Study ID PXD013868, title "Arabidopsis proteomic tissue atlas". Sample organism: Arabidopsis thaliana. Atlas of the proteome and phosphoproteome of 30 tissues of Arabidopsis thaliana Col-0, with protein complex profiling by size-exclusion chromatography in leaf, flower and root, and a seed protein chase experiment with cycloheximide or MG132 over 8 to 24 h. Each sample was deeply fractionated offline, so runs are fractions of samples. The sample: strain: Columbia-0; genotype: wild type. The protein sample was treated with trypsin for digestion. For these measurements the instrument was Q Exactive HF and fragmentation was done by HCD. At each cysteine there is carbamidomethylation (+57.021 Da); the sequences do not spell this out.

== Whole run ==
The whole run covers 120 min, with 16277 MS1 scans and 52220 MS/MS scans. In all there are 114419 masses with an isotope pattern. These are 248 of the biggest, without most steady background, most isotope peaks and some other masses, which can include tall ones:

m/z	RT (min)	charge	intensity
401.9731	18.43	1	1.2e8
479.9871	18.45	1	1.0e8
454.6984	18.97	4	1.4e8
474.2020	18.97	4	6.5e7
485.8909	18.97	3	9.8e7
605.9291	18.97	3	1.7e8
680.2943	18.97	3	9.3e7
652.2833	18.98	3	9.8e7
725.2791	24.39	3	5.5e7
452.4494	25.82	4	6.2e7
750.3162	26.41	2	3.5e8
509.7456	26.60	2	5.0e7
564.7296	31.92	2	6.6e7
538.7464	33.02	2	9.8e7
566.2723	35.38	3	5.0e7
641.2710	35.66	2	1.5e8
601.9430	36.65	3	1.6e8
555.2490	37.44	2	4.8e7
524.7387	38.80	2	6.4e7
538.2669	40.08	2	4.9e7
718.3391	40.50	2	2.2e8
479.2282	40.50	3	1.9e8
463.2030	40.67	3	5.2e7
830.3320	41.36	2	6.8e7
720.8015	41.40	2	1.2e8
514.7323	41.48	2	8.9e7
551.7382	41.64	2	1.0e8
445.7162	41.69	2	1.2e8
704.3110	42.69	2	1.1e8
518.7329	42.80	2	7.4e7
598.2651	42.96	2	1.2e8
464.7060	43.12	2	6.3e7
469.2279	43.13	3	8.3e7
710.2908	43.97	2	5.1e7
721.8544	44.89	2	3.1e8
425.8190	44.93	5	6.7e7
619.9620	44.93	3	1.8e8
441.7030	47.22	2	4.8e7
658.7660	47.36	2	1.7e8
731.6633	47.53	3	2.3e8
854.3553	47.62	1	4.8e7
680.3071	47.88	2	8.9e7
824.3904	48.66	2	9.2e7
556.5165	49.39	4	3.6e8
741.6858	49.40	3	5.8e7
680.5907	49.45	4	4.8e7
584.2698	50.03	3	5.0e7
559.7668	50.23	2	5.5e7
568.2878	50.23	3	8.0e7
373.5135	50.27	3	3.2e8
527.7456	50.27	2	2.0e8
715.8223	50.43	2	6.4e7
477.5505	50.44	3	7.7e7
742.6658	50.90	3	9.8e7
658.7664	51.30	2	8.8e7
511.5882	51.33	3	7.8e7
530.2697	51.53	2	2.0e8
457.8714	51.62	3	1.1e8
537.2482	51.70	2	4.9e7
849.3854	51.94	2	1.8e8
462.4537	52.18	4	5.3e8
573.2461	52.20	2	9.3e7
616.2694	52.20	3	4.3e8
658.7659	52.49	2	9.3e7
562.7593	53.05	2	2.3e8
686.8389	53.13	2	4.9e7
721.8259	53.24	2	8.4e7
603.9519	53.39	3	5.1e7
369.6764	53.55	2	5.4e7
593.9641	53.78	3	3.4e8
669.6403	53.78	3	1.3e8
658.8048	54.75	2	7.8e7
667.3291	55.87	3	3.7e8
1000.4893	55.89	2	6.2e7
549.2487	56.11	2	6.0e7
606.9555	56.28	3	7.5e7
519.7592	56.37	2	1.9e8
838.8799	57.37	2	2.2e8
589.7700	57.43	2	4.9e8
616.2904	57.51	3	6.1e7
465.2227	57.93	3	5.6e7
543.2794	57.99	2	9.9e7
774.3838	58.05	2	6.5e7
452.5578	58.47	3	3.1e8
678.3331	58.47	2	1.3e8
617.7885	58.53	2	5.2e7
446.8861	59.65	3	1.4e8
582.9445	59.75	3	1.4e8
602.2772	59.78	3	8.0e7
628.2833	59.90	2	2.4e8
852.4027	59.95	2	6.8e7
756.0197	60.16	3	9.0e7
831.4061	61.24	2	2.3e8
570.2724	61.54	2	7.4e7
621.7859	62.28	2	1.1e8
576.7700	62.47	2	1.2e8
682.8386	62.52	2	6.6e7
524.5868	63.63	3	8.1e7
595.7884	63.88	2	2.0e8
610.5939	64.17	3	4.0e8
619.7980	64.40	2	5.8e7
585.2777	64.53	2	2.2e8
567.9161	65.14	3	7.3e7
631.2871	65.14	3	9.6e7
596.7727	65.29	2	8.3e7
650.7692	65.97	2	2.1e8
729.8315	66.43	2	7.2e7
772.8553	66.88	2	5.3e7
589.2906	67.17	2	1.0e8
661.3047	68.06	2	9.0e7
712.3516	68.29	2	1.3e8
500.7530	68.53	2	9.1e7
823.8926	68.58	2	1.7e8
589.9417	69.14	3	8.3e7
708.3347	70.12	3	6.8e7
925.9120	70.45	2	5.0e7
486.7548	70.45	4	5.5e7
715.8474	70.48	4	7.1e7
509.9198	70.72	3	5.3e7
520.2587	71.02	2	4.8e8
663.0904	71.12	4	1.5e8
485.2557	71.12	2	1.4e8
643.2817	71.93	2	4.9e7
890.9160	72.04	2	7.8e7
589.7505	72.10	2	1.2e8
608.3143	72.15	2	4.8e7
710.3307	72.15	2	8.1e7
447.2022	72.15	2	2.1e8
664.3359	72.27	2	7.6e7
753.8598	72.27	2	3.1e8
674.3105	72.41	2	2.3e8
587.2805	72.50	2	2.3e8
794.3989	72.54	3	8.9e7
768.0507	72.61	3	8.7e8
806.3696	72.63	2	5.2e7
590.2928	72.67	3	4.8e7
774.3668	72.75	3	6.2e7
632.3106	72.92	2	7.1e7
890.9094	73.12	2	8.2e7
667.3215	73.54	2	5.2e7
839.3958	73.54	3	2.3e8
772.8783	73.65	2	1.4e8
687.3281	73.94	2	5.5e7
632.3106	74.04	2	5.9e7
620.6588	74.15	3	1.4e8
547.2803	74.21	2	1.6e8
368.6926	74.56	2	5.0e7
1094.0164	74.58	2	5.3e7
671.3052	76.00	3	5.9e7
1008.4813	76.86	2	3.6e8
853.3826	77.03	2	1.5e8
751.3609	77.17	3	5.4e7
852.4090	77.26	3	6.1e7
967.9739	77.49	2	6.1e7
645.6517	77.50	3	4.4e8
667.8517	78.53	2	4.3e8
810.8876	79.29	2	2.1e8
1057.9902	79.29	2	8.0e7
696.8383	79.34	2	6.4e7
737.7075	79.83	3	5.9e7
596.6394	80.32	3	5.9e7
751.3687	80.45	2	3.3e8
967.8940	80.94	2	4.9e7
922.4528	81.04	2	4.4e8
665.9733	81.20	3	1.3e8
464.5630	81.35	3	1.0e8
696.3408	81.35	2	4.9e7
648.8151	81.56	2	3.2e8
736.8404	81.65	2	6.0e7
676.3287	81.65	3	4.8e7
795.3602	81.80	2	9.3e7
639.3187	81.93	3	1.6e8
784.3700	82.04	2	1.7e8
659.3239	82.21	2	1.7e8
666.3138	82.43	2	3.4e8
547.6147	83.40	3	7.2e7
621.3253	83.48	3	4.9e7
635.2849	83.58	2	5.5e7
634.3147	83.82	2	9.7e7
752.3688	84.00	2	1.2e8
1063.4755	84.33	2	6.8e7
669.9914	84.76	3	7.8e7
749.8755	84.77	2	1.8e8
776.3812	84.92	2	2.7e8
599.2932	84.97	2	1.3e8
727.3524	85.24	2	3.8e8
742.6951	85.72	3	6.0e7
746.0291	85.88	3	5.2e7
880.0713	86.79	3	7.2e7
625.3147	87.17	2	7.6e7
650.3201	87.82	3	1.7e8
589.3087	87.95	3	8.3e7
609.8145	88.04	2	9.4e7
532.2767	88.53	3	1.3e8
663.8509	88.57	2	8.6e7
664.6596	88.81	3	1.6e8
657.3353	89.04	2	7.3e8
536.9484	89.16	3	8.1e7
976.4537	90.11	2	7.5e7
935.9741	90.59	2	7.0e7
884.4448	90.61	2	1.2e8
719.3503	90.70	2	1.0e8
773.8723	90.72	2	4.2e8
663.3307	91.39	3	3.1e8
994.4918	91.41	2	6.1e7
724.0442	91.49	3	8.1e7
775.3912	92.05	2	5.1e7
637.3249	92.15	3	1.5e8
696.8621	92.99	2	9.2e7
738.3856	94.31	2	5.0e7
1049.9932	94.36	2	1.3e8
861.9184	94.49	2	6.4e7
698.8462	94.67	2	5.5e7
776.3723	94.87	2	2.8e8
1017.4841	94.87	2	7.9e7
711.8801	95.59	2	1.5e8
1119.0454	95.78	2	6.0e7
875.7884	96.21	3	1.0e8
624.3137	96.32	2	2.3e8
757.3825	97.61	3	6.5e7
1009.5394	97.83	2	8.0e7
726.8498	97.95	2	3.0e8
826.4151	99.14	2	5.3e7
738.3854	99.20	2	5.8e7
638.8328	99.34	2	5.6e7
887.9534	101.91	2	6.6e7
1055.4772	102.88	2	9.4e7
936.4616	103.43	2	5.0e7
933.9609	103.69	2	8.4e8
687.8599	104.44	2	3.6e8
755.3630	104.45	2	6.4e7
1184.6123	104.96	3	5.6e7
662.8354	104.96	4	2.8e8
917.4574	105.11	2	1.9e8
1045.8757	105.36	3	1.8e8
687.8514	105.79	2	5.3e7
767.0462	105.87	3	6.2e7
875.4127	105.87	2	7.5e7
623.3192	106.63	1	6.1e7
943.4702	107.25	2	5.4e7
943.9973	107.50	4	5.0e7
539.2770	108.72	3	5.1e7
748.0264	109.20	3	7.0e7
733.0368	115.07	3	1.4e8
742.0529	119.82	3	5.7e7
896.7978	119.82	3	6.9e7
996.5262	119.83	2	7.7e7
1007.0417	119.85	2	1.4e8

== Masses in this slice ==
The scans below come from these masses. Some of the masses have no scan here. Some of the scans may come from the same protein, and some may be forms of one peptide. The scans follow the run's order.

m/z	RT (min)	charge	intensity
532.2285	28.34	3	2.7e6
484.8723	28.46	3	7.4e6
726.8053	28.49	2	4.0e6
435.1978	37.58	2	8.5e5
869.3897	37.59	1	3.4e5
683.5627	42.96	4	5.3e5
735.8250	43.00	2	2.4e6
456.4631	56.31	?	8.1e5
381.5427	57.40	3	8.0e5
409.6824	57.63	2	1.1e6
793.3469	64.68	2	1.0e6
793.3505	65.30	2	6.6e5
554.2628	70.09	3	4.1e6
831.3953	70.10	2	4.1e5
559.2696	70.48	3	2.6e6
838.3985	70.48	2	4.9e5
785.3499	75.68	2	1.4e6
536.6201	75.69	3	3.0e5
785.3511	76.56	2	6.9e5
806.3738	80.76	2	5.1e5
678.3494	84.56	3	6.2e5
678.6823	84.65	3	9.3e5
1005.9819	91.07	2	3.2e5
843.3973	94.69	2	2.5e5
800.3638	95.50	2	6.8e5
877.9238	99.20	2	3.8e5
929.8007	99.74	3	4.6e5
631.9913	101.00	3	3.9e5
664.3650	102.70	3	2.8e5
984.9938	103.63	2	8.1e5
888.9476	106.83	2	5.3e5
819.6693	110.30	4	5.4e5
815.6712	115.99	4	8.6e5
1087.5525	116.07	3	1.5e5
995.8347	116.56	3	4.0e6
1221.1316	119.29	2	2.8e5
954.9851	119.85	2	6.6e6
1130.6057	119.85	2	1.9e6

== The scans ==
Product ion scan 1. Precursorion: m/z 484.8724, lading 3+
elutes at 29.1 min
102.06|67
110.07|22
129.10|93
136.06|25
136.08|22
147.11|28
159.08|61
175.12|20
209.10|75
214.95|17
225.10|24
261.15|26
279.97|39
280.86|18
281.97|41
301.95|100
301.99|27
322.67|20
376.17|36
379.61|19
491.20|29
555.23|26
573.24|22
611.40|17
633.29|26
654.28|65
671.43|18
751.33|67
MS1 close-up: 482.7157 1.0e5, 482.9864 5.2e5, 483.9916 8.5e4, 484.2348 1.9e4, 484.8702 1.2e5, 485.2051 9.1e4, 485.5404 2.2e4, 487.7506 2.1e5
Marked peaks:
| m/z | ion |
|---|---|
| 147.11 | y1 |
| 261.15 | y2 |
| 491.20 | y4 |
| 654.28 | y5 |
| 751.33 | y6 |
| 376.17 | y6 2+ |
| 209.10 | b2 |
| 573.24 | b6 |
| 129.10 | y1-H2O |
| 555.23 | b6-H2O |
| 102.06 | imm. E |
| 110.07 | imm. H |
| 136.08 | imm. Y |
Proposed peptide: AHGYGSEPYDDNK
Estimated confidence: 99%
Protein: hypothetical protein (AT9943_LOCUS17021, A0A7G2F1H0)

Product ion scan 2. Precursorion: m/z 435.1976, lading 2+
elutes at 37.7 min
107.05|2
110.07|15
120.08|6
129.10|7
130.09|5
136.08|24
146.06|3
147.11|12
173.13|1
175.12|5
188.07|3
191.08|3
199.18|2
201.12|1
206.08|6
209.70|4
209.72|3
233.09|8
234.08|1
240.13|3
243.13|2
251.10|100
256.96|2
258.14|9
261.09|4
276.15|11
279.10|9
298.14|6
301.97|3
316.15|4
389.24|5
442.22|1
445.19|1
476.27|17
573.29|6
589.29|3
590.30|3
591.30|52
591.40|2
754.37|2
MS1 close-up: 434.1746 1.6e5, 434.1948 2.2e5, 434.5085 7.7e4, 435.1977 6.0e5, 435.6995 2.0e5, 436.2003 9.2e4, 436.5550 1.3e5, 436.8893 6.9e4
Marked peaks:
| m/z | ion |
|---|---|
| 147.11 | y1 |
| 276.15 | y2 |
| 389.24 | y3 |
| 476.27 | y4 |
| 591.30 | y5 |
| 754.37 | y6 |
| 279.10 | b2 |
| 129.10 | y1-H2O |
| 130.09 | y1-NH3 |
| 258.14 | y2-H2O |
| 573.29 | y5-H2O |
| 261.09 | b2-H2O |
| 251.10 | a2 |
| 173.13 | internal SL-CO |
| 201.12 | internal SL |
| 243.13 | internal LE |
| 298.14 | internal DSL-H2O |
| 316.15 | internal DSL |
| 445.19 | internal DSLE |
| 136.08 | imm. Y |
Proposed peptide: DYDSLEK
Estimated confidence: 99%
Protein: Phosphoinositide phosphatase SAC4 (SAC4, Q7XZU1)

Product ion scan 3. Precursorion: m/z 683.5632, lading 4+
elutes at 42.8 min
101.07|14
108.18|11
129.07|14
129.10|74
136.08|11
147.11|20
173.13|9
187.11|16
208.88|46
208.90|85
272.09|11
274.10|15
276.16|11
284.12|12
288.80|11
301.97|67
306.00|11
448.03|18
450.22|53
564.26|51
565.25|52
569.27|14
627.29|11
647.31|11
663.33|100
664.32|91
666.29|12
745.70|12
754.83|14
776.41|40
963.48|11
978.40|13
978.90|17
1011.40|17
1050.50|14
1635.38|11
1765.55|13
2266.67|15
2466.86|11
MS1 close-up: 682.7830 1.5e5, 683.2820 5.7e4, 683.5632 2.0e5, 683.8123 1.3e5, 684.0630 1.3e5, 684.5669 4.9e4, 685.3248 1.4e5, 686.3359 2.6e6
Marked peaks:
| m/z | ion |
|---|---|
| 147.11 | y1 |
| 276.16 | y2 |
| 450.22 | y4 |
| 564.26 | y5 |
| 663.33 | y6 |
| 776.41 | y7 |
| 754.83 | b13 2+ |
| 129.10 | y1-H2O |
| 274.10 | internal SDA |
| 101.07 | imm. Q |
Proposed peptide: LKDEGDHN[+0.9840]NLDQQSSSDAIVNSSEK
Estimated confidence: 45%
Alternatives: LKDEGDHNN[+0.9840]LDQQSSSDAIVNSSEK - 35%
Protein: IAA-alanine resistance protein 1 (IAR1, Q9M647), if the peptide is right

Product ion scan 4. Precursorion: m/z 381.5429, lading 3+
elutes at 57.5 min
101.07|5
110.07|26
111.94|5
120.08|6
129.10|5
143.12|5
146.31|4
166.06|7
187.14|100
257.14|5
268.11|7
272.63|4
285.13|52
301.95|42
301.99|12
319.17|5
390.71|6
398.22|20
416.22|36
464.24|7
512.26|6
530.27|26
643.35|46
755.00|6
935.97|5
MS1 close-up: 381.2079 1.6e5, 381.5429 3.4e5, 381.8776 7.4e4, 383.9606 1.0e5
Marked peaks:
| m/z | ion |
|---|---|
| 464.24 | y9 2+ |
| 643.35 | b7 |
Proposed peptide: KSSAPTAVPER
Estimated confidence: 35%
Protein: Protein transport Sec1a (SEC1A, Q9C5P7), if the peptide is right

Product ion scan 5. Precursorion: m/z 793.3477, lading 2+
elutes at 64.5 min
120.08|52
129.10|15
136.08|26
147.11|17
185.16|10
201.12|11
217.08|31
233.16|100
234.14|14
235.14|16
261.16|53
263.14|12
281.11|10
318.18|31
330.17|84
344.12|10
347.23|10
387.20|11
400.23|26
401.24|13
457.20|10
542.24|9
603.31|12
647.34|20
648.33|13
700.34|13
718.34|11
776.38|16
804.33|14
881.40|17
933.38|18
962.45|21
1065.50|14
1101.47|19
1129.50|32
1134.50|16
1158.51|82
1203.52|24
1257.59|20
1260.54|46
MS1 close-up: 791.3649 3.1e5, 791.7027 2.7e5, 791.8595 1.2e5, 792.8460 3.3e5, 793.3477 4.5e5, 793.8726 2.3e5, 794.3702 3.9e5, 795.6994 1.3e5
Marked peaks:
| m/z | ion |
|---|---|
| 542.24 | y4 |
| 804.33 | y6 |
| 933.38 | y7 |
| 1129.50 | y9 |
| 457.20 | b5 |
| 1101.47 | b11 |
| 1065.50 | y9-CH4SO |
| 201.12 | a2 |
| 120.08 | imm. F |
| 136.08 | imm. Y |
Proposed peptide: LN[+0.9840]GGNPVEFDGYM[+15.9949]R
Estimated confidence: 70%
Protein: hypothetical protein (AXX17_At2g03380, A0A178VYI8), if the peptide is right

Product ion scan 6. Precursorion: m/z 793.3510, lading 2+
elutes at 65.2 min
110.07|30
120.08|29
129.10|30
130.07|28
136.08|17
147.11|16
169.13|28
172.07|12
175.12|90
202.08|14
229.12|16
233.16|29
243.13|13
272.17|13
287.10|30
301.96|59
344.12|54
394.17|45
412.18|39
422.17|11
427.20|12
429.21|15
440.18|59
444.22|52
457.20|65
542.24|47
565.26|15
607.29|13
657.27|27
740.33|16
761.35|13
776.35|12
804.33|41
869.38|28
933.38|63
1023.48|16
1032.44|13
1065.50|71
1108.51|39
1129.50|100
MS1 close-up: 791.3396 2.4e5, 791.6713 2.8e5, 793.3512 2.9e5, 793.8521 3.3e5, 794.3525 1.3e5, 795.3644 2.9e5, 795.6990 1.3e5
Marked peaks:
| m/z | ion |
|---|---|
| 175.12 | y1 |
| 542.24 | y4 |
| 657.27 | y5 |
| 804.33 | y6 |
| 933.38 | y7 |
| 1032.44 | y8 |
| 1129.50 | y9 |
| 565.26 | y9 2+ |
| 229.12 | b2 |
| 457.20 | b5 |
| 869.38 | y7-CH4SO |
| 1065.50 | y9-CH4SO |
| 440.18 | b5-NH3 |
| 429.21 | a5 |
| 761.35 | precursor-CH4SO 2+ |
| 172.07 | internal GN |
| 344.12 | internal N[+0.9840]GGN |
| 120.08 | imm. F |
| 136.08 | imm. Y |
Proposed peptide: LN[+0.9840]GGNPVEFDGYM[+15.9949]R
Estimated confidence: 98%
Protein: hypothetical protein (AXX17_At2g03380, A0A178VYI8)

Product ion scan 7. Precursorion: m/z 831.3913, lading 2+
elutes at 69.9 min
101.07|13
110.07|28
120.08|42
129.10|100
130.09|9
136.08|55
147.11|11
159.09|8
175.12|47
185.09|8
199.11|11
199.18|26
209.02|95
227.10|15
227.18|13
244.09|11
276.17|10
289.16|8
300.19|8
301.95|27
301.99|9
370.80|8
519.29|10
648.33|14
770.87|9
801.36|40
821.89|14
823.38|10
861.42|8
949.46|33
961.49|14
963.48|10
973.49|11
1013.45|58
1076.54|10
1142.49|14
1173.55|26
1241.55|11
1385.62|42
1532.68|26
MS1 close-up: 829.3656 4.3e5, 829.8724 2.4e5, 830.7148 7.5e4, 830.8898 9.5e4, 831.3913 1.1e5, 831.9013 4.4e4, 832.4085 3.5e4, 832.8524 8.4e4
Marked peaks:
| m/z | ion |
|---|---|
| 175.12 | y1 |
| 801.36 | y5 |
| 1013.45 | y7 |
| 1142.49 | y8 |
| 1241.55 | y9 |
| 1385.62 | y11 |
| 1532.68 | y12 |
| 276.17 | b2 |
| 519.29 | b5 |
| 648.33 | b6 |
| 821.89 | precursor-H2O 2+ |
| 199.11 | internal EP-CO |
| 227.10 | internal EP |
| 120.08 | imm. F |
| 136.08 | imm. Y |
| 159.09 | imm. W |
Proposed peptide: KFGSVEPDNYWYR via the M+1 peak
Estimated confidence: 99%
Protein: hypothetical protein (AXX17_At2g03380, A0A178VYI8)

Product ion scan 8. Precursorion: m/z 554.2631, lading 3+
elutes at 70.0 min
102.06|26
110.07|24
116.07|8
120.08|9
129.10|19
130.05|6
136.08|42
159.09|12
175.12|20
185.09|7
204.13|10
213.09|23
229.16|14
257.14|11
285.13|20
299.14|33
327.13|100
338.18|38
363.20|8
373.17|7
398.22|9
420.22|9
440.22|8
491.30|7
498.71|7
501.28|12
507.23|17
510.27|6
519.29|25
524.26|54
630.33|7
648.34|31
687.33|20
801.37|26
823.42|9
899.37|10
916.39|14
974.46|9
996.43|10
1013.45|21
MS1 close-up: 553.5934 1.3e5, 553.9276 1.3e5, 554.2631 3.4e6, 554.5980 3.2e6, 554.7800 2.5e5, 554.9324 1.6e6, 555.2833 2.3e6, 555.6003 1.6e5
Marked peaks:
| m/z | ion |
|---|---|
| 175.12 | y1 |
| 338.18 | y2 |
| 524.26 | y3 |
| 687.33 | y4 |
| 801.37 | y5 |
| 916.39 | y6 |
| 1013.45 | y7 |
| 507.23 | y7 2+ |
| 420.22 | b4 |
| 519.29 | b5 |
| 648.34 | b6 |
| 974.46 | b9 |
| 899.37 | y6-NH3 |
| 996.43 | y7-NH3 |
| 498.71 | y7-NH3 2+ |
| 501.28 | b5-H2O |
| 630.33 | b6-H2O |
| 491.30 | a5 |
| 185.09 | internal PD-CO |
| 213.09 | internal PD |
| 373.17 | internal GSVE |
| 102.06 | imm. E |
| 120.08 | imm. F |
| 136.08 | imm. Y |
| 159.09 | imm. W |
Proposed peptide: KFGSVEPDNYWYR
Estimated confidence: 99%
Protein: hypothetical protein (AXX17_At2g03380, A0A178VYI8)

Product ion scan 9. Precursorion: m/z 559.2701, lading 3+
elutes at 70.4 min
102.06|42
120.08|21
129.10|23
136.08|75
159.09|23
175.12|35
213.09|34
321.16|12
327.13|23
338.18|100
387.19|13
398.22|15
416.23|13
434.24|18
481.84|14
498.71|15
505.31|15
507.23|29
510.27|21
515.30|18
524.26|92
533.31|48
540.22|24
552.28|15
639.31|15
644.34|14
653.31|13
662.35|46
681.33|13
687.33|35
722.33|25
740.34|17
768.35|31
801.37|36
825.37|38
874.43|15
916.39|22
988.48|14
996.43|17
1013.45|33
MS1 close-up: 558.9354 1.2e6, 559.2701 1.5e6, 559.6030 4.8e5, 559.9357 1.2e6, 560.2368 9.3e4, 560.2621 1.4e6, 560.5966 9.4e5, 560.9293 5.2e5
Marked peaks:
| m/z | ion |
|---|---|
| 175.12 | y1 |
| 338.18 | y2 |
| 524.26 | y3 |
| 687.33 | y4 |
| 801.37 | y5 |
| 916.39 | y6 |
| 1013.45 | y7 |
| 507.23 | y7 2+ |
| 434.24 | b4 |
| 533.31 | b5 |
| 662.35 | b6 |
| 874.43 | b8 |
| 988.48 | b9 |
| 321.16 | y2-NH3 |
| 996.43 | y7-NH3 |
| 498.71 | y7-NH3 2+ |
| 416.23 | b4-H2O |
| 515.30 | b5-H2O |
| 644.34 | b6-H2O |
| 505.31 | a5 |
| 213.09 | internal PD |
| 327.13 | internal PDN |
| 102.06 | imm. E |
| 120.08 | imm. F |
| 136.08 | imm. Y |
| 159.09 | imm. W |
Proposed peptide: KFGTVEPDNYWYR via the M+1 peak
Estimated confidence: 99%
Protein: a variant or close relative of hypothetical protein (AXX17_At2g03380, A0A178VYI8)

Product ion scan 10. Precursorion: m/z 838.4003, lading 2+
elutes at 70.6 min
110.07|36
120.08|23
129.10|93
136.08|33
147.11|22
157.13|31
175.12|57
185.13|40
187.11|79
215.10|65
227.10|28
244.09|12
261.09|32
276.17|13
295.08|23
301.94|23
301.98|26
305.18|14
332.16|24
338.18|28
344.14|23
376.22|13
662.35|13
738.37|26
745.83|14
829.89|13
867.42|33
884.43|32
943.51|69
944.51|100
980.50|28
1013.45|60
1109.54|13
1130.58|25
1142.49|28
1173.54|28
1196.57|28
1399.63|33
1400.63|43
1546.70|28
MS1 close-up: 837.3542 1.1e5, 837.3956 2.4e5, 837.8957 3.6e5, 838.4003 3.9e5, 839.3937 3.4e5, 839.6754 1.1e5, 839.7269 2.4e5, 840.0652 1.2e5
Marked peaks:
| m/z | ion |
|---|---|
| 175.12 | y1 |
| 338.18 | y2 |
| 1013.45 | y7 |
| 1142.49 | y8 |
| 1399.63 | y11 |
| 1546.70 | y12 |
| 276.17 | b2 |
| 662.35 | b6 |
| 120.08 | imm. F |
| 136.08 | imm. Y |
| 1400.63 | y11 isotope |
Proposed peptide: KFGTVEPDNYWYR via the M+1 peak
Estimated confidence: 99%
Protein: a variant or close relative of hypothetical protein (AXX17_At2g03380, A0A178VYI8)

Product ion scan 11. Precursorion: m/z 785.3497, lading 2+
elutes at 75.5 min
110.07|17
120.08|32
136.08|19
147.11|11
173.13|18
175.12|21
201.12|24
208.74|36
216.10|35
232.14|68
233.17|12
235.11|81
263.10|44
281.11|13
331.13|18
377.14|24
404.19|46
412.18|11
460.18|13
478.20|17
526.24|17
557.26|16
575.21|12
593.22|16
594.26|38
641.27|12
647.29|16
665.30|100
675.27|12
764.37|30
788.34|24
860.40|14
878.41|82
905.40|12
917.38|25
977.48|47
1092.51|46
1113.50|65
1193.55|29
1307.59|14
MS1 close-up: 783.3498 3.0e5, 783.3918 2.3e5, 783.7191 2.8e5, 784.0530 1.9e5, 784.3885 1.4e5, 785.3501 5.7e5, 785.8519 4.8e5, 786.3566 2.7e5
Compared with scan 6, the neutral mass is about 16.00 Da lighter. The peaks in common include that scan's y1. Shifted by that mass: that scan's y4 to 526.24, y5 to 641.27, y6 to 788.34, y7 to 917.38, y9 to 1113.50.
Marked peaks:
| m/z | ion |
|---|---|
| 175.12 | y1 |
| 526.24 | y4 |
| 641.27 | y5 |
| 788.34 | y6 |
| 917.38 | y7 |
| 1113.50 | y9 |
| 557.26 | y9 2+ |
| 201.12 | a2 |
| 120.08 | imm. F |
| 136.08 | imm. Y |
Proposed peptide: LN[+0.9840]GGNPVEFDGYMR
Estimated confidence: 85%
Protein: hypothetical protein (AXX17_At2g03380, A0A178VYI8)

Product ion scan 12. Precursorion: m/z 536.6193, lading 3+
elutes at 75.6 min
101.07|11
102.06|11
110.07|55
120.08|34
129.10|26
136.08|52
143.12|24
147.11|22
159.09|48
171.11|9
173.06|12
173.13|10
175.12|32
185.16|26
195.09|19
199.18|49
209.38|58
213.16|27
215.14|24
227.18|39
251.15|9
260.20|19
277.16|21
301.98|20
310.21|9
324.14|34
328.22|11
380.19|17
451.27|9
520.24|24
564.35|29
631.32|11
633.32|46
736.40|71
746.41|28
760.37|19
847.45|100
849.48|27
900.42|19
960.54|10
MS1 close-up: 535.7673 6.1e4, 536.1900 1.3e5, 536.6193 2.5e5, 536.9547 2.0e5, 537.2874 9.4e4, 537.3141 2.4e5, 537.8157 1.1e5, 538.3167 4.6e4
Marked peaks:
| m/z | ion |
|---|---|
| 175.12 | y1 |
| 451.27 | y3 |
| 564.35 | y4 |
| 736.40 | y6 |
| 849.48 | y7 |
| 324.14 | b2 |
| 631.32 | b5 |
| 380.19 | b6 2+ |
| 101.07 | imm. Q |
| 110.07 | imm. H |
| 136.08 | imm. Y |
| 159.09 | imm. W |
Proposed peptide: WHIGHQIGDLYLR
Estimated confidence: 99%
Protein: hypothetical protein (AT9943_LOCUS19843, A0A7G2FGH9)

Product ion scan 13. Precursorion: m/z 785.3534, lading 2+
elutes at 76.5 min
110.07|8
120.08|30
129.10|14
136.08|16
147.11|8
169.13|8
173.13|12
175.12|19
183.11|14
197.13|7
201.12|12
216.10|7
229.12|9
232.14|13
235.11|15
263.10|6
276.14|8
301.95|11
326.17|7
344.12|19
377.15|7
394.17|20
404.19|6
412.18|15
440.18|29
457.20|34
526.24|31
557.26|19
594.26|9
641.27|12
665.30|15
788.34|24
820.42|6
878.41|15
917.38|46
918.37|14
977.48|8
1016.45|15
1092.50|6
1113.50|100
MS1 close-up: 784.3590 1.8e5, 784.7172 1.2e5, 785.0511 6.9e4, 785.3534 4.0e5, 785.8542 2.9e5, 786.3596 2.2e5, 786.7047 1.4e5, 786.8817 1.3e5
Same precursor as scan 11. Recurring here: scan 11's y1, y4, y5, y6, y7, y9 and y9 2+.
Marked peaks:
| m/z | ion |
|---|---|
| 175.12 | y1 |
| 526.24 | y4 |
| 641.27 | y5 |
| 788.34 | y6 |
| 917.38 | y7 |
| 1016.45 | y8 |
| 1113.50 | y9 |
| 557.26 | y9 2+ |
| 229.12 | b2 |
| 457.20 | b5 |
| 440.18 | b5-NH3 |
| 201.12 | a2 |
| 169.13 | internal PV-CO |
| 197.13 | internal PV |
| 235.11 | internal FD-CO |
| 263.10 | internal FD |
| 326.17 | internal PVE |
| 344.12 | internal N[+0.9840]GGN |
| 120.08 | imm. F |
| 136.08 | imm. Y |
Proposed peptide: LN[+0.9840]GGNPVEFDGYMR
Estimated confidence: 98%
Protein: hypothetical protein (AXX17_At2g03380, A0A178VYI8)

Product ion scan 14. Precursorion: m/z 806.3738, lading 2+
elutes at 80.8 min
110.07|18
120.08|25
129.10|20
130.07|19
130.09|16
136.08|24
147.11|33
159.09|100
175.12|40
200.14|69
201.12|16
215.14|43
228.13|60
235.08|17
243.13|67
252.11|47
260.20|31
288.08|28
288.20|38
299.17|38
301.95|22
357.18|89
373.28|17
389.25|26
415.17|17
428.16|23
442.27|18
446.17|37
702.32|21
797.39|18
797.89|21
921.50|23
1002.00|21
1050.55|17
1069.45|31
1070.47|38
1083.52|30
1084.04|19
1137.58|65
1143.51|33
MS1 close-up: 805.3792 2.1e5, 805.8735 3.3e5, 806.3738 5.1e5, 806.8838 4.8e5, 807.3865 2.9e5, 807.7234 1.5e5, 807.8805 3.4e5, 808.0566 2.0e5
Marked peaks:
| m/z | ion |
|---|---|
| 147.11 | y1 |
| 260.20 | y2 |
| 373.28 | y3 |
| 921.50 | y8 |
| 1050.55 | y9 |
| 1137.58 | y10 |
| 288.08 | b3 |
| 129.10 | y1-H2O |
| 130.09 | y1-NH3 |
| 446.17 | internal DGWS |
| 159.09 | imm. W |
Proposed peptide: DDGWSENM[+15.9949]SSLLLK via the M+1 peak
Estimated confidence: 99%
Protein: hypothetical protein (AT9943_LOCUS19843, A0A7G2FGH9)

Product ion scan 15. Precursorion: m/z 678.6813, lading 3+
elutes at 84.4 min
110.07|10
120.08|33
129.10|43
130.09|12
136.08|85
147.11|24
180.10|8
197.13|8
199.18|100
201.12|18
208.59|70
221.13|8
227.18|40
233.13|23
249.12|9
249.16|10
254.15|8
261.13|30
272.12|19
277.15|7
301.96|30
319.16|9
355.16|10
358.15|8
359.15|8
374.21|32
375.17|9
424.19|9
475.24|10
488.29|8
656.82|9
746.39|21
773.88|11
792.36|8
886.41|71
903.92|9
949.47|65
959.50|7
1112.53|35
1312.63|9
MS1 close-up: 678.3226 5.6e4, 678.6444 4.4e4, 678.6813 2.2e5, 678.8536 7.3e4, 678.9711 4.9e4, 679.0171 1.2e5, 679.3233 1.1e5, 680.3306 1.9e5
Marked peaks:
| m/z | ion |
|---|---|
| 147.11 | y1 |
| 319.16 | y3 |
| 949.47 | y8 |
| 475.24 | y8 2+ |
| 1112.53 | y9 |
| 1312.63 | y11 |
| 656.82 | y11 2+ |
| 773.88 | y13 2+ |
| 903.92 | y15 2+ |
| 227.18 | b2 |
| 374.21 | b3 |
| 129.10 | y1-H2O |
| 130.09 | y1-NH3 |
| 199.18 | a2 |
| 201.12 | internal TV |
| 233.13 | internal LM[+15.9949]-CO |
| 249.16 | internal IY-CO |
| 261.13 | internal LM[+15.9949] |
| 277.15 | internal IY |
| 424.19 | internal M[+15.9949]IY |
| 120.08 | imm. F |
| 136.08 | imm. Y |
Proposed peptide: LLM[+15.9949]IYATVYPEKFEGDK via the M+1 peak
Estimated confidence: 99%
Protein: Protein transport Sec1a (SEC1A, Q9C5P7)

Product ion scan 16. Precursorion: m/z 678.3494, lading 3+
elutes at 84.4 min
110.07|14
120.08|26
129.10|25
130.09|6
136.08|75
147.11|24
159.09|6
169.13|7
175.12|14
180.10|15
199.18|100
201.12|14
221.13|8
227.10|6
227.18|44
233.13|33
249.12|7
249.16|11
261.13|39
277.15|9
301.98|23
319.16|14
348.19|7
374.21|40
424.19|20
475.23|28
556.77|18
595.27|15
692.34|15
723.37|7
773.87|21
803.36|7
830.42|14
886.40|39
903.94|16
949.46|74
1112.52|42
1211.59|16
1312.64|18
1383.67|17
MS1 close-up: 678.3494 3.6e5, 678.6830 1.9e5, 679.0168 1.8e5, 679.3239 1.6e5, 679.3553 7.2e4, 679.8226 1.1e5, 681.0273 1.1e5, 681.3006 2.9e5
Marked peaks:
| m/z | ion |
|---|---|
| 147.11 | y1 |
| 319.16 | y3 |
| 595.27 | y5 |
| 723.37 | y6 |
| 949.46 | y8 |
| 475.23 | y8 2+ |
| 1112.52 | y9 |
| 556.77 | y9 2+ |
| 1211.59 | y10 |
| 1312.64 | y11 |
| 1383.67 | y12 |
| 692.34 | y12 2+ |
| 773.87 | y13 2+ |
| 830.42 | y14 2+ |
| 903.94 | y15 2+ |
| 227.18 | b2 |
| 374.21 | b3 |
| 129.10 | y1-H2O |
| 130.09 | y1-NH3 |
| 199.18 | a2 |
| 201.12 | internal TV |
| 227.10 | internal PE |
| 233.13 | internal LM[+15.9949]-CO |
| 249.16 | internal IY-CO |
| 261.13 | internal LM[+15.9949] |
| 277.15 | internal IY |
| 348.19 | internal IYA |
| 424.19 | internal M[+15.9949]IY |
| 120.08 | imm. F |
| 136.08 | imm. Y |
Proposed peptide: LLM[+15.9949]IYATVYPEKFEGDK
Estimated confidence: 99%
Protein: Protein transport Sec1a (SEC1A, Q9C5P7)

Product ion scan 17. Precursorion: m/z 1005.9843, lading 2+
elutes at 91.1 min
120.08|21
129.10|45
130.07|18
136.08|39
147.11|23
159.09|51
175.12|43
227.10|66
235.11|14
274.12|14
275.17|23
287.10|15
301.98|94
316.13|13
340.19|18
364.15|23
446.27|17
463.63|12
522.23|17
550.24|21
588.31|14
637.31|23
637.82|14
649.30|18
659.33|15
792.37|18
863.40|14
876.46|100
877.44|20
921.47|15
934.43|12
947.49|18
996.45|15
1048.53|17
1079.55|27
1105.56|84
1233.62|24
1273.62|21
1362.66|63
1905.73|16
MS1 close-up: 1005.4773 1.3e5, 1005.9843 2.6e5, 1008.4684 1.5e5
Marked peaks:
| m/z | ion |
|---|---|
| 175.12 | y1 |
| 446.27 | y4 |
| 876.46 | y8 |
| 947.49 | y9 |
| 1048.53 | y10 |
| 1105.56 | y11 |
| 1233.62 | y12 |
| 1362.66 | y13 |
| 235.11 | b2 |
| 364.15 | b3 |
| 550.24 | b4 |
| 649.30 | b5 |
| 316.13 | internal EW |
| 120.08 | imm. F |
| 159.09 | imm. W |
Proposed peptide: FSEWVEQGTAPAFDASLR
Estimated confidence: 99%
Protein: hypothetical protein (AT9943_LOCUS17021, A0A7G2F1H0)

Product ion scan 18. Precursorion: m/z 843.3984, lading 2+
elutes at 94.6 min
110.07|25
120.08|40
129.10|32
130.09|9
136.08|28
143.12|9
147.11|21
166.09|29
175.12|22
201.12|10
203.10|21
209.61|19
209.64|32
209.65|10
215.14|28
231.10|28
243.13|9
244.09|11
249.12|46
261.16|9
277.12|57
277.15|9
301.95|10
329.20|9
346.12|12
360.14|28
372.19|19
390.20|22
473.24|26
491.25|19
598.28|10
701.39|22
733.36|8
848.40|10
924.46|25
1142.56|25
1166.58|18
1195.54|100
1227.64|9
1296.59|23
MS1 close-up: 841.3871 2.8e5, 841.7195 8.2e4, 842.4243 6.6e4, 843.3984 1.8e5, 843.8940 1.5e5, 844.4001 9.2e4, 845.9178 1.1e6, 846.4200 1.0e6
Marked peaks:
| m/z | ion |
|---|---|
| 175.12 | y1 |
| 733.36 | y6 |
| 1195.54 | y10 |
| 598.28 | y10 2+ |
| 1296.59 | y11 |
| 277.12 | b2 |
| 390.20 | b3 |
| 491.25 | b4 |
| 372.19 | b3-H2O |
| 473.24 | b4-H2O |
| 249.12 | a2 |
| 215.14 | internal LT |
| 261.16 | internal FL |
| 120.08 | imm. F |
| 136.08 | imm. Y |
Proposed peptide: EFLTPSDYADVLCR
Estimated confidence: 90%
Protein: hypothetical protein (AT9943_LOCUS19843, A0A7G2FGH9)

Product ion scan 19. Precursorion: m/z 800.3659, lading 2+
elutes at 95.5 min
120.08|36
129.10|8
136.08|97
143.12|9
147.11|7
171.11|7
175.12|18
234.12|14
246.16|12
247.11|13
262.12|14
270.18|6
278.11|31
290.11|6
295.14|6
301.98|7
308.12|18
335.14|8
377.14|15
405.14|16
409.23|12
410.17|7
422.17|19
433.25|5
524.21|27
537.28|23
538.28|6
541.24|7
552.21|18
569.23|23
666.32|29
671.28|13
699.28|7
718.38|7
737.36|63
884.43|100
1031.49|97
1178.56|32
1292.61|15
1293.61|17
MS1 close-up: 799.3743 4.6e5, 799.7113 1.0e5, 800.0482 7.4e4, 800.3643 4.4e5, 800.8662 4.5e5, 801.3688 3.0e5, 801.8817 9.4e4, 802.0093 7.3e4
Marked peaks:
| m/z | ion |
|---|---|
| 175.12 | y1 |
| 246.16 | y2 |
| 537.28 | y4 |
| 666.32 | y5 |
| 737.36 | y6 |
| 884.43 | y7 |
| 1031.49 | y8 |
| 1178.56 | y9 |
| 1292.61 | y10 |
| 308.12 | b3 |
| 422.17 | b4 |
| 569.23 | b5 |
| 290.11 | b3-H2O |
| 405.14 | b4-NH3 |
| 552.21 | b5-NH3 |
| 699.28 | b6-NH3 |
| 541.24 | a5 |
| 234.12 | internal NF-CO |
| 262.12 | internal NF |
| 278.11 | internal YN |
| 295.14 | internal FF |
| 335.14 | internal GYN |
| 120.08 | imm. F |
| 136.08 | imm. Y |
| 1293.61 | y10 isotope |
Proposed peptide: SGYNFFFAEQYAR
Estimated confidence: 99%
Protein: hypothetical protein (AT9943_LOCUS10908, A0A7G2ENQ0)

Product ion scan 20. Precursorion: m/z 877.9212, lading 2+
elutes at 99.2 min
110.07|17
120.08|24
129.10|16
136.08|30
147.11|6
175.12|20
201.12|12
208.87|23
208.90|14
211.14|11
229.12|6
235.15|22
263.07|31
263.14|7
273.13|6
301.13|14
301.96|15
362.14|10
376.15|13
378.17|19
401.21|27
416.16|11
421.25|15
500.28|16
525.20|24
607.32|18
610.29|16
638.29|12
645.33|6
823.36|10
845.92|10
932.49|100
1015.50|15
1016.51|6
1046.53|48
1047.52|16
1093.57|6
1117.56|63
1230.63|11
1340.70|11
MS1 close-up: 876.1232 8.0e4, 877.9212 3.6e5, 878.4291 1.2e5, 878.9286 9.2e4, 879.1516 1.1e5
Marked peaks:
| m/z | ion |
|---|---|
| 175.12 | y1 |
| 421.25 | y3 |
| 607.32 | y5 |
| 932.49 | y8 |
| 1046.53 | y9 |
| 1117.56 | y10 |
| 1230.63 | y11 |
| 263.14 | b2 |
| 378.17 | b3 |
| 525.20 | b4 |
| 638.29 | b5 |
| 823.36 | b7 |
| 645.33 | b6-CH4SO |
| 235.15 | a2 |
| 610.29 | a5 |
| 845.92 | precursor-CH4SO 2+ |
| 201.12 | internal EV-CO |
| 229.12 | internal EV |
| 263.07 | internal DM[+15.9949] |
| 362.14 | internal VDM[+15.9949] |
| 376.15 | internal DM[+15.9949]I |
| 120.08 | imm. F |
| 136.08 | imm. Y |
Proposed peptide: YVDM[+15.9949]IANPEVADVFR
Estimated confidence: 99%
Protein: Lysine--tRNA ligase, chloroplastic/mitochondrial (OVA5, Q9LJE2)

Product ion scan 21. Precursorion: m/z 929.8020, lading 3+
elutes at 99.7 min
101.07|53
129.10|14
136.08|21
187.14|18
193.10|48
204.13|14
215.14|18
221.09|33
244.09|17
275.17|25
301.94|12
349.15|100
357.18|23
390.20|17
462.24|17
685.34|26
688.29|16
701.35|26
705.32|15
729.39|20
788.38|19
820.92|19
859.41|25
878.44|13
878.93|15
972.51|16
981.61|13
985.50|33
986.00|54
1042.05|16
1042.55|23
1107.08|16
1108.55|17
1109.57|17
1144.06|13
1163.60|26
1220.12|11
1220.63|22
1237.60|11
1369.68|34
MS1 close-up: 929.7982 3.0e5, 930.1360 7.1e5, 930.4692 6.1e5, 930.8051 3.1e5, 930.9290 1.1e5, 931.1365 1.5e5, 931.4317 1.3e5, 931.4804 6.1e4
Marked peaks:
| m/z | ion |
|---|---|
| 204.13 | y2 |
| 275.17 | y3 |
| 390.20 | y4 |
| 701.35 | y7 |
| 788.38 | y8 |
| 859.41 | y9 |
| 972.51 | y10 |
| 1109.57 | y11 |
| 1369.68 | y13 |
| 685.34 | y13 2+ |
| 820.92 | y16 2+ |
| 878.44 | y17 2+ |
| 985.50 | y19 2+ |
| 1042.05 | y20 2+ |
| 1163.60 | y22 2+ |
| 1220.12 | y23 2+ |
| 221.09 | b2 |
| 349.15 | b3 |
| 462.24 | b4 |
| 705.32 | b6 |
| 129.10 | y1-H2O |
| 688.29 | b6-NH3 |
| 193.10 | a2 |
| 187.14 | internal LT-CO |
| 215.14 | internal LT |
| 244.09 | internal NE |
| 357.18 | internal INE |
| 101.07 | imm. Q |
| 136.08 | imm. Y |
| 878.93 | y17 2+ isotope |
| 986.00 | y19 2+ isotope |
| 1042.55 | y20 2+ isotope |
Proposed peptide: GYQINEILTN[+0.9840]GTLPYHIASPVDDAGK
Estimated confidence: 98%
Protein: Protein kinase superfamily protein (AN1_LOCUS10583, A0A654F213)

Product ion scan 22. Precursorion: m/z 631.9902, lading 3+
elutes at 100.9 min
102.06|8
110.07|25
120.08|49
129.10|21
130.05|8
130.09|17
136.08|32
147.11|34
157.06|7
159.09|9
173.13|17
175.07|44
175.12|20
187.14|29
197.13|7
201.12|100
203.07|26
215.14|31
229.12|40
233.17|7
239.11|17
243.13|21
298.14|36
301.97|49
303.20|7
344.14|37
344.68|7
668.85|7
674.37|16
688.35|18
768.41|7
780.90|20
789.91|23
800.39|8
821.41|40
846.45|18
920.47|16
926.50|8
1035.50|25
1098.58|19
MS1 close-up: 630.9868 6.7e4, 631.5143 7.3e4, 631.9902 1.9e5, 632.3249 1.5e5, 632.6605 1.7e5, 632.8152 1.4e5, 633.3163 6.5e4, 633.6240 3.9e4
Marked peaks:
| m/z | ion |
|---|---|
| 147.11 | y1 |
| 926.50 | y7 |
| 1098.58 | y9 |
| 668.85 | y11 2+ |
| 789.91 | y13 2+ |
| 846.45 | y14 2+ |
| 203.07 | b2 |
| 129.10 | y1-H2O |
| 130.09 | y1-NH3 |
| 780.90 | y13-H2O 2+ |
| 298.14 | b3-H2O |
| 175.07 | a2 |
| 102.06 | imm. E |
| 110.07 | imm. H |
| 120.08 | imm. F |
| 136.08 | imm. Y |
Proposed peptide: DSLEITHTAEYLNFLK
Estimated confidence: 90%
Protein: Uncharacterized protein (AXX17_At4g41230, A0A178UUC0)
Likely also present: DLDVM[+15.9949]EELGVK/2 at m/z 632.31, with b2 229.12, y3 303.20, b3 344.14, y6 674.37, y7 821.41, y8 920.47, y9 1035.50

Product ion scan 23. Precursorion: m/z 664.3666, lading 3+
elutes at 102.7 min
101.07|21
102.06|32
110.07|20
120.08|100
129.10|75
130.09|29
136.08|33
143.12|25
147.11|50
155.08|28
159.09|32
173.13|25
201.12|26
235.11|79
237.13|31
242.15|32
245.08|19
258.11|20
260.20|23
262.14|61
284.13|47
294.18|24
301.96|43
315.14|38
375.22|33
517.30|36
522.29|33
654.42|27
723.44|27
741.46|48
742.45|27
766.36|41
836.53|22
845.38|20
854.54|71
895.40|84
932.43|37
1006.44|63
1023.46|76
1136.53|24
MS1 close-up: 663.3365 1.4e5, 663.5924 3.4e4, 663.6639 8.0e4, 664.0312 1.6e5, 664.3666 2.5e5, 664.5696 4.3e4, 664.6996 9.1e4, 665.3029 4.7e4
Marked peaks:
| m/z | ion |
|---|---|
| 147.11 | y1 |
| 262.14 | y2 |
| 375.22 | y3 |
| 522.29 | y4 |
| 766.36 | y6 |
| 895.40 | y7 |
| 1023.46 | y8 |
| 1136.53 | y9 |
| 654.42 | b6 |
| 741.46 | b7 |
| 854.54 | b8 |
| 129.10 | y1-H2O |
| 130.09 | y1-NH3 |
| 1006.44 | y8-NH3 |
| 723.44 | b7-H2O |
| 836.53 | b8-H2O |
| 173.13 | internal LS-CO |
| 201.12 | internal LS |
| 242.15 | internal LQ |
| 245.08 | internal ED |
| 258.11 | internal QE |
| 101.07 | imm. Q |
| 102.06 | imm. E |
| 120.08 | imm. F |
Proposed peptide: VKEALLSLLQEDEFIDK via the M+1 peak
Estimated confidence: 99%
Protein: mRNA-decapping enzyme-like protein (At1g08370, Q9SJF3)

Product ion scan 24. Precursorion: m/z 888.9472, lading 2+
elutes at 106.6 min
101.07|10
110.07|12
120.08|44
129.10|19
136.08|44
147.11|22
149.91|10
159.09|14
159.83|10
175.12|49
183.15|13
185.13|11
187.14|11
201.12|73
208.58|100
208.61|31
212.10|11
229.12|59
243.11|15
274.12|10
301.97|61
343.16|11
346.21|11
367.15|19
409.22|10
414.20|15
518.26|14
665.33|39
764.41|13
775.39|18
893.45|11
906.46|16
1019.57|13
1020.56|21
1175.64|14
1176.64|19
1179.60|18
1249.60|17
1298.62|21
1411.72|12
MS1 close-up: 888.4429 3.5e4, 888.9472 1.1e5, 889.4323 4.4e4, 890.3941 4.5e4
Marked peaks:
| m/z | ion |
|---|---|
| 147.11 | y1 |
| 346.21 | y4 |
| 518.26 | y6 |
| 665.33 | y7 |
| 1249.60 | y12 |
| 229.12 | b2 |
| 414.20 | b4 |
| 129.10 | y1-H2O |
| 1298.62 | b12-NH3 |
| 201.12 | a2 |
| 101.07 | imm. Q |
| 120.08 | imm. F |
Proposed peptide: DLGQLEQDLVFGDAGAK via the M+1 peak
Estimated confidence: 90%
Protein: Protein transport Sec1a (SEC1A, Q9C5P7)

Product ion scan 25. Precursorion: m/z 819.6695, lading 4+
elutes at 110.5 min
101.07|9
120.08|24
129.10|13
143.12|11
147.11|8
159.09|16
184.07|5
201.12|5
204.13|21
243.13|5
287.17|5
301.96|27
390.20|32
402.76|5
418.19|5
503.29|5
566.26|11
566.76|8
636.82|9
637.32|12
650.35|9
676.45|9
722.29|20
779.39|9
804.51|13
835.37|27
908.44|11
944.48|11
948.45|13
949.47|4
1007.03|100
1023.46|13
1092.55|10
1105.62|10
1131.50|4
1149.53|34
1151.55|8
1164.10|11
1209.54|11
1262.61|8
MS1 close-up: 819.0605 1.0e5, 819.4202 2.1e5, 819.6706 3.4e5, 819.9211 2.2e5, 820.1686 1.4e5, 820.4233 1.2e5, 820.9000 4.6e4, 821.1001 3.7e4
Marked peaks:
| m/z | ion |
|---|---|
| 147.11 | y1 |
| 204.13 | y2 |
| 390.20 | y4 |
| 503.29 | y5 |
| 650.35 | y6 |
| 779.39 | y7 |
| 908.44 | y8 |
| 1023.46 | y9 |
| 1209.54 | y10 |
| 1007.03 | y17 2+ |
| 1164.10 | y21 2+ |
| 944.48 | y25 3+ |
| 722.29 | b6 |
| 835.37 | b7 |
| 418.19 | b7 2+ |
| 948.45 | b8 |
| 1149.53 | b11 |
| 1262.61 | b12 |
| 129.10 | y1-H2O |
| 1131.50 | b11-H2O |
| 566.26 | b11-H2O 2+ |
| 566.76 | b11-NH3 2+ |
| 287.17 | a3 |
| 676.45 | internal PIRPVI |
| 101.07 | imm. Q |
| 120.08 | imm. F |
| 159.09 | imm. W |
Proposed peptide: KADEM[+15.9949]MLIGSGIPIRPVIQWDEEFIGEGK via the M+1 peak
Estimated confidence: 50%
Alternatives: KADEMM[+15.9949]LIGSGIPIRPVIQWDEEFIGEGK via the M+1 peak - 45%
Protein: D-amino-acid transaminase, chloroplastic (DAAT, Q8L493)

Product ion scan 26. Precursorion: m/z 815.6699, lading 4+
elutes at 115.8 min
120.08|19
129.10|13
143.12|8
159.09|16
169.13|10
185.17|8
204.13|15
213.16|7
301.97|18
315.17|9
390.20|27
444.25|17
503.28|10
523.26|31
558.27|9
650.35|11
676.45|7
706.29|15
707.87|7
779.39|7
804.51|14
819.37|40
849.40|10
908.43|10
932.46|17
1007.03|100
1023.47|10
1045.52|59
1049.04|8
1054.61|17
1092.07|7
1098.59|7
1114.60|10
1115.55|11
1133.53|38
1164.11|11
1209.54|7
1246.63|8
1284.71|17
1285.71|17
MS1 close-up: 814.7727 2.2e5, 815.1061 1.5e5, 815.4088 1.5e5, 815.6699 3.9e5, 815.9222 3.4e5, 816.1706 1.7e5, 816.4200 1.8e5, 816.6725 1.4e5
Marked peaks:
| m/z | ion |
|---|---|
| 204.13 | y2 |
| 390.20 | y4 |
| 503.28 | y5 |
| 650.35 | y6 |
| 779.39 | y7 |
| 908.43 | y8 |
| 1023.47 | y9 |
| 1209.54 | y10 |
| 1007.03 | y17 2+ |
| 1092.07 | y19 2+ |
| 1164.11 | y21 2+ |
| 315.17 | b3 |
| 706.29 | b6 |
| 819.37 | b7 |
| 932.46 | b8 |
| 1133.53 | b11 |
| 1246.63 | b12 |
| 129.10 | y1-H2O |
| 558.27 | b11-H2O 2+ |
| 185.17 | internal VI-CO |
| 213.16 | internal VI |
| 676.45 | internal PIRPVI |
| 120.08 | imm. F |
| 159.09 | imm. W |
Proposed peptide: KADEMMLIGSGIPIRPVIQWDEEFIGEGK via the M+1 peak
Estimated confidence: 99%
Protein: D-amino-acid transaminase, chloroplastic (DAAT, Q8L493)

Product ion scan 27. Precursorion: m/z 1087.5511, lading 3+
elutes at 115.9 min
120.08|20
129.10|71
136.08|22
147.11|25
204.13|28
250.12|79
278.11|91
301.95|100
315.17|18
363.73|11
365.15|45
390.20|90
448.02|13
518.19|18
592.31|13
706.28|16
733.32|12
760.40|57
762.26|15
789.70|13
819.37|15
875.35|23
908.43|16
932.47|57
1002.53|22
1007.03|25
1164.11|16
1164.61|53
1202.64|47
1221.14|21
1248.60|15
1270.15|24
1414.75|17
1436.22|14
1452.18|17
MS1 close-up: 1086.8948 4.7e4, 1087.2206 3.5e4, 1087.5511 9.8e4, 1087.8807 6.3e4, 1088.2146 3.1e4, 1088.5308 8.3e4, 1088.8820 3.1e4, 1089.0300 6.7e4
Marked peaks:
| m/z | ion |
|---|---|
| 147.11 | y1 |
| 204.13 | y2 |
| 390.20 | y4 |
| 908.43 | y8 |
| 1007.03 | y17 2+ |
| 1164.11 | y21 2+ |
| 315.17 | b3 |
| 706.28 | b6 |
| 819.37 | b7 |
| 932.47 | b8 |
| 129.10 | y1-H2O |
| 120.08 | imm. F |
| 1164.61 | y21 2+ isotope |
Proposed peptide: KADEMMLIGSGIPIRPVIQWDEEFIGEGK via the M+2 peak
Estimated confidence: 60%
Alternatives: KADEMMLIGSGIPIRPVIQ[+0.9840]WDEEFIGEGK via the M+1 peak - 30%
Protein: D-amino-acid transaminase, chloroplastic (DAAT, Q8L493)

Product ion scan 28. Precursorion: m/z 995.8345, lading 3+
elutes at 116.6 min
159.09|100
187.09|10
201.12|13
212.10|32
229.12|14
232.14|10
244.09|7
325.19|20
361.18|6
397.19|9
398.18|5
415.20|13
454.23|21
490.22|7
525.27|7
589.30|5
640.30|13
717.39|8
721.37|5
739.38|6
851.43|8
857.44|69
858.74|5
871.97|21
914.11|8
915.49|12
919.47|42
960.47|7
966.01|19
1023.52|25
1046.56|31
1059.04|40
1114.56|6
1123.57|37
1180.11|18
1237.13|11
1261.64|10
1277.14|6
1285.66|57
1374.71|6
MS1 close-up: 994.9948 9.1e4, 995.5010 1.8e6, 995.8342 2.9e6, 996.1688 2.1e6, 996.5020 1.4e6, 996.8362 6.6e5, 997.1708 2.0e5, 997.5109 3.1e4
Marked peaks:
| m/z | ion |
|---|---|
| 232.14 | y2 |
| 361.18 | y3 |
| 490.22 | y4 |
| 589.30 | y5 |
| 717.39 | y6 |
| 960.47 | y8 |
| 1261.64 | y11 |
| 1374.71 | y12 |
| 871.97 | y16 2+ |
| 915.49 | y17 2+ |
| 966.01 | y18 2+ |
| 1023.52 | y19 2+ |
| 1059.04 | y20 2+ |
| 1123.57 | y21 2+ |
| 1180.11 | y22 2+ |
| 1237.13 | y23 2+ |
| 1285.66 | y24 2+ |
| 857.44 | y24 3+ |
| 919.47 | y25 3+ |
| 229.12 | b2 |
| 415.20 | b3 |
| 739.38 | b6 |
| 1114.56 | y21-H2O 2+ |
| 1277.14 | y24-NH3 2+ |
| 397.19 | b3-H2O |
| 721.37 | b6-H2O |
| 201.12 | a2 |
| 212.10 | internal PN |
| 244.09 | internal QD |
| 325.19 | internal PNL |
| 398.18 | internal WPN |
| 454.23 | internal PNLE |
| 525.27 | internal PNLEA |
| 640.30 | internal PNLEAD |
| 159.09 | imm. W |
Proposed peptide: EVWPNLEADTSPSALLSTLQDKVEEGR via the M+1 peak
Estimated confidence: 99%
Protein: hypothetical protein (AXX17_At2g03380, A0A178VYI8)

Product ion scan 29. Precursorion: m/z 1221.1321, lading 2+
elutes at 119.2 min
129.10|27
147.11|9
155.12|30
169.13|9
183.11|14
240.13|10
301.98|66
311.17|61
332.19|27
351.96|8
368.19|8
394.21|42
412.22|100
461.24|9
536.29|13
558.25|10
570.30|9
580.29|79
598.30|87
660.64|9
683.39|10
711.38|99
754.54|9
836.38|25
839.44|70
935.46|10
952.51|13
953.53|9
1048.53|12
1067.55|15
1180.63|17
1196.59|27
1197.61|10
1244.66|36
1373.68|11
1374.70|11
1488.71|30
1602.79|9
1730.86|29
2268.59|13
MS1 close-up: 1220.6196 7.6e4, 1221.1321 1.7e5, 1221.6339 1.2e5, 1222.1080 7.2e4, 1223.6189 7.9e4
Marked peaks: no assignments
Proposed peptide: unassigned

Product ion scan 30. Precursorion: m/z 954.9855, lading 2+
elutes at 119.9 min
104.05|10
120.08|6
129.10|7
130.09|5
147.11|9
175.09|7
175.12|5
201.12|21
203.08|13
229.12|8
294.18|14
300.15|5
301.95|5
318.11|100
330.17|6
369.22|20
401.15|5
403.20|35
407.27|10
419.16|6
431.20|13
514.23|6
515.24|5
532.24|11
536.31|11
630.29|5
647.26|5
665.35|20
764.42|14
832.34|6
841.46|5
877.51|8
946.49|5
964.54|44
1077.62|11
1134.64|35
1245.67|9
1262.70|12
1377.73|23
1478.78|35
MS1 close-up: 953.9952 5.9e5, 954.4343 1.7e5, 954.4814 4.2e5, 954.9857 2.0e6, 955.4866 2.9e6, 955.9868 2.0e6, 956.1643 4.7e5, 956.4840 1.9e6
Marked peaks:
| m/z | ion |
|---|---|
| 147.11 | y1 |
| 294.18 | y2 |
| 407.27 | y3 |
| 536.31 | y4 |
| 665.35 | y5 |
| 764.42 | y6 |
| 877.51 | y7 |
| 964.54 | y8 |
| 1077.62 | y9 |
| 1134.64 | y10 |
| 1262.70 | y11 |
| 1377.73 | y12 |
| 1478.78 | y13 |
| 203.08 | b2 |
| 318.11 | b3 |
| 431.20 | b4 |
| 532.24 | b5 |
| 129.10 | y1-H2O |
| 130.09 | y1-NH3 |
| 1245.67 | y11-NH3 |
| 514.23 | b5-H2O |
| 175.09 | a2 |
| 403.20 | a4 |
| 201.12 | internal IS |
| 229.12 | internal DI |
| 300.15 | internal ADI |
| 330.17 | internal DIT |
| 104.05 | imm. M |
| 120.08 | imm. F |
Proposed peptide: MADITDQGISLVEELFK
Estimated confidence: 99%
Protein: Protein transport Sec1a (SEC1A, Q9C5P7)

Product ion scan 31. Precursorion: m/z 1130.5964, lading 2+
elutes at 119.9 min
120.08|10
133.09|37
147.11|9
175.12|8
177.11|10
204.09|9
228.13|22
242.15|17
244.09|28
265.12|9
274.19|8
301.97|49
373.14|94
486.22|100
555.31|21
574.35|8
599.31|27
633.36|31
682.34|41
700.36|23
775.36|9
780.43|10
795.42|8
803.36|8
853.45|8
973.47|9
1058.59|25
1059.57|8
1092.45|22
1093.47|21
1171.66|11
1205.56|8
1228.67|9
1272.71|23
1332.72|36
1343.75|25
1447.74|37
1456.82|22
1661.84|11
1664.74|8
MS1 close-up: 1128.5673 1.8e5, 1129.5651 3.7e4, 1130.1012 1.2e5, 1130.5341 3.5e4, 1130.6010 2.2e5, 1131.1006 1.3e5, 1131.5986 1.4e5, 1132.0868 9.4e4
Marked peaks:
| m/z | ion |
|---|---|
| 147.11 | y1 |
| 633.36 | y5 |
| 780.43 | y6 |
| 1332.72 | y11 |
| 1447.74 | y12 |
| 244.09 | b2 |
| 373.14 | b3 |
| 486.22 | b4 |
| 599.31 | b5 |
| 700.36 | b6 |
| 682.34 | b6-H2O |
| 795.42 | b7-H2O |
| 242.15 | internal LQ |
| 120.08 | imm. F |
Proposed peptide: [+42.0106]-SNELLTIDPVDLQFPFELK
Estimated confidence: 99%
Protein: Vesicle-associated protein 1-2 (PVA12, Q9SHC8)

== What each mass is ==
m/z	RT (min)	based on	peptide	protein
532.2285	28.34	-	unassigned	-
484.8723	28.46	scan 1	AHGYGSEPYDDNK	hypothetical protein (A0A7G2F1H0)
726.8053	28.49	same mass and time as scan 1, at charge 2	AHGYGSEPYDDNK	hypothetical protein (A0A7G2F1H0)
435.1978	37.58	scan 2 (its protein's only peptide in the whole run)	DYDSLEK	SAC4 (rests on one peptide)
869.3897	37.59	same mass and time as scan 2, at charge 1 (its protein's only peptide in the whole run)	DYDSLEK	SAC4 (rests on one peptide)
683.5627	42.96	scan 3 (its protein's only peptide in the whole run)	LKDEGDHN[+0.9840]NLDQQSSSDAIVNSSEK (only a guess)	IAR1, if the peptide is right (rests on one peptide)
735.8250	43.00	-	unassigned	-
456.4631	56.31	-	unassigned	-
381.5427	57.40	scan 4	KSSAPTAVPER (only a guess)	SEC1A, if the peptide is right
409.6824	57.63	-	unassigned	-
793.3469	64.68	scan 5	LN[+0.9840]GGNPVEFDGYM[+15.9949]R (uncertain)	hypothetical protein (A0A178VYI8), if the peptide is right
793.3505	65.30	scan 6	LN[+0.9840]GGNPVEFDGYM[+15.9949]R	hypothetical protein (A0A178VYI8)
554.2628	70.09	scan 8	KFGSVEPDNYWYR	hypothetical protein (A0A178VYI8)
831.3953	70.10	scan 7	KFGSVEPDNYWYR via the M+1 peak	hypothetical protein (A0A178VYI8)
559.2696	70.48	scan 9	KFGTVEPDNYWYR via the M+1 peak	a variant or close relative of hypothetical protein (A0A178VYI8)
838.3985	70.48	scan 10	KFGTVEPDNYWYR via the M+1 peak	a variant or close relative of hypothetical protein (A0A178VYI8)
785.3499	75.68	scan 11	LN[+0.9840]GGNPVEFDGYMR	hypothetical protein (A0A178VYI8)
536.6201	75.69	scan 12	WHIGHQIGDLYLR	hypothetical protein (A0A7G2FGH9)
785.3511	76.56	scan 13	LN[+0.9840]GGNPVEFDGYMR	hypothetical protein (A0A178VYI8)
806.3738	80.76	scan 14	DDGWSENM[+15.9949]SSLLLK via the M+1 peak	hypothetical protein (A0A7G2FGH9)
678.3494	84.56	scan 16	LLM[+15.9949]IYATVYPEKFEGDK	SEC1A
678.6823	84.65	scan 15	LLM[+15.9949]IYATVYPEKFEGDK via the M+1 peak	SEC1A
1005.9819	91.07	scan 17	FSEWVEQGTAPAFDASLR	hypothetical protein (A0A7G2F1H0)
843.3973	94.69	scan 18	EFLTPSDYADVLCR	hypothetical protein (A0A7G2FGH9)
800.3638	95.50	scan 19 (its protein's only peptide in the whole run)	SGYNFFFAEQYAR	hypothetical protein (A0A7G2ENQ0) (rests on one peptide)
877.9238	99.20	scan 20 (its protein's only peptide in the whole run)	YVDM[+15.9949]IANPEVADVFR	OVA5 (rests on one peptide)
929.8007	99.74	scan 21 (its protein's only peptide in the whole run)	GYQINEILTN[+0.9840]GTLPYHIASPVDDAGK	Protein kinase superfamily protein (A0A654F213) (rests on one peptide)
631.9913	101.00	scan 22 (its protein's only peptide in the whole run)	DSLEITHTAEYLNFLK	Uncharacterized protein (A0A178UUC0) (rests on one peptide)
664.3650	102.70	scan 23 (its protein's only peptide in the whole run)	VKEALLSLLQEDEFIDK via the M+1 peak	At1g08370 (rests on one peptide)
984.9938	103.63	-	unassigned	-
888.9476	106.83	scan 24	DLGQLEQDLVFGDAGAK via the M+1 peak	SEC1A
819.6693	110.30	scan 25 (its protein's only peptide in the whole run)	KADEM[+15.9949]MLIGSGIPIRPVIQWDEEFIGEGK via the M+1 peak (site uncertain)	DAAT (rests on one peptide)
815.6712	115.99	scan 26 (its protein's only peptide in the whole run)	KADEMMLIGSGIPIRPVIQWDEEFIGEGK via the M+1 peak	DAAT (rests on one peptide)
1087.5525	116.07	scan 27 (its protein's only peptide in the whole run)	KADEMMLIGSGIPIRPVIQWDEEFIGEGK via the M+2 peak (uncertain)	DAAT (rests on one peptide)
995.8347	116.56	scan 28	EVWPNLEADTSPSALLSTLQDKVEEGR via the M+1 peak	hypothetical protein (A0A178VYI8)
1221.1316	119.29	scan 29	unassigned	-
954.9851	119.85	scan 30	MADITDQGISLVEELFK	SEC1A
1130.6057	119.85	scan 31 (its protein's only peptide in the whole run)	[+42.0106]-SNELLTIDPVDLQFPFELK	PVA12 (rests on one peptide)

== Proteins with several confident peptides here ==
- Scans 1 and 17: 2 peptides of hypothetical protein (AT9943_LOCUS17021, A0A7G2F1H0). These scans cover residues 369-399 of its 501 residues.
- Scans 6, 7, 8, 9, 10, 11, 13 and 28: 4 peptides of hypothetical protein (AXX17_At2g03380, A0A178VYI8) or of its close relatives. Scan 5 may belong here too.
- Scans 12, 14 and 18: 3 peptides of hypothetical protein (AT9943_LOCUS19843, A0A7G2FGH9). These scans cover residues 829-841, 1267-1280 and 2151-2164 of its 4732 residues.
- Scans 15, 16, 24 and 30: 3 peptides of Protein transport Sec1a (SEC1A, Q9C5P7). These scans cover residues 64-80, 393-409 and 429-445 of its 673 residues. Scan 4 may belong here too.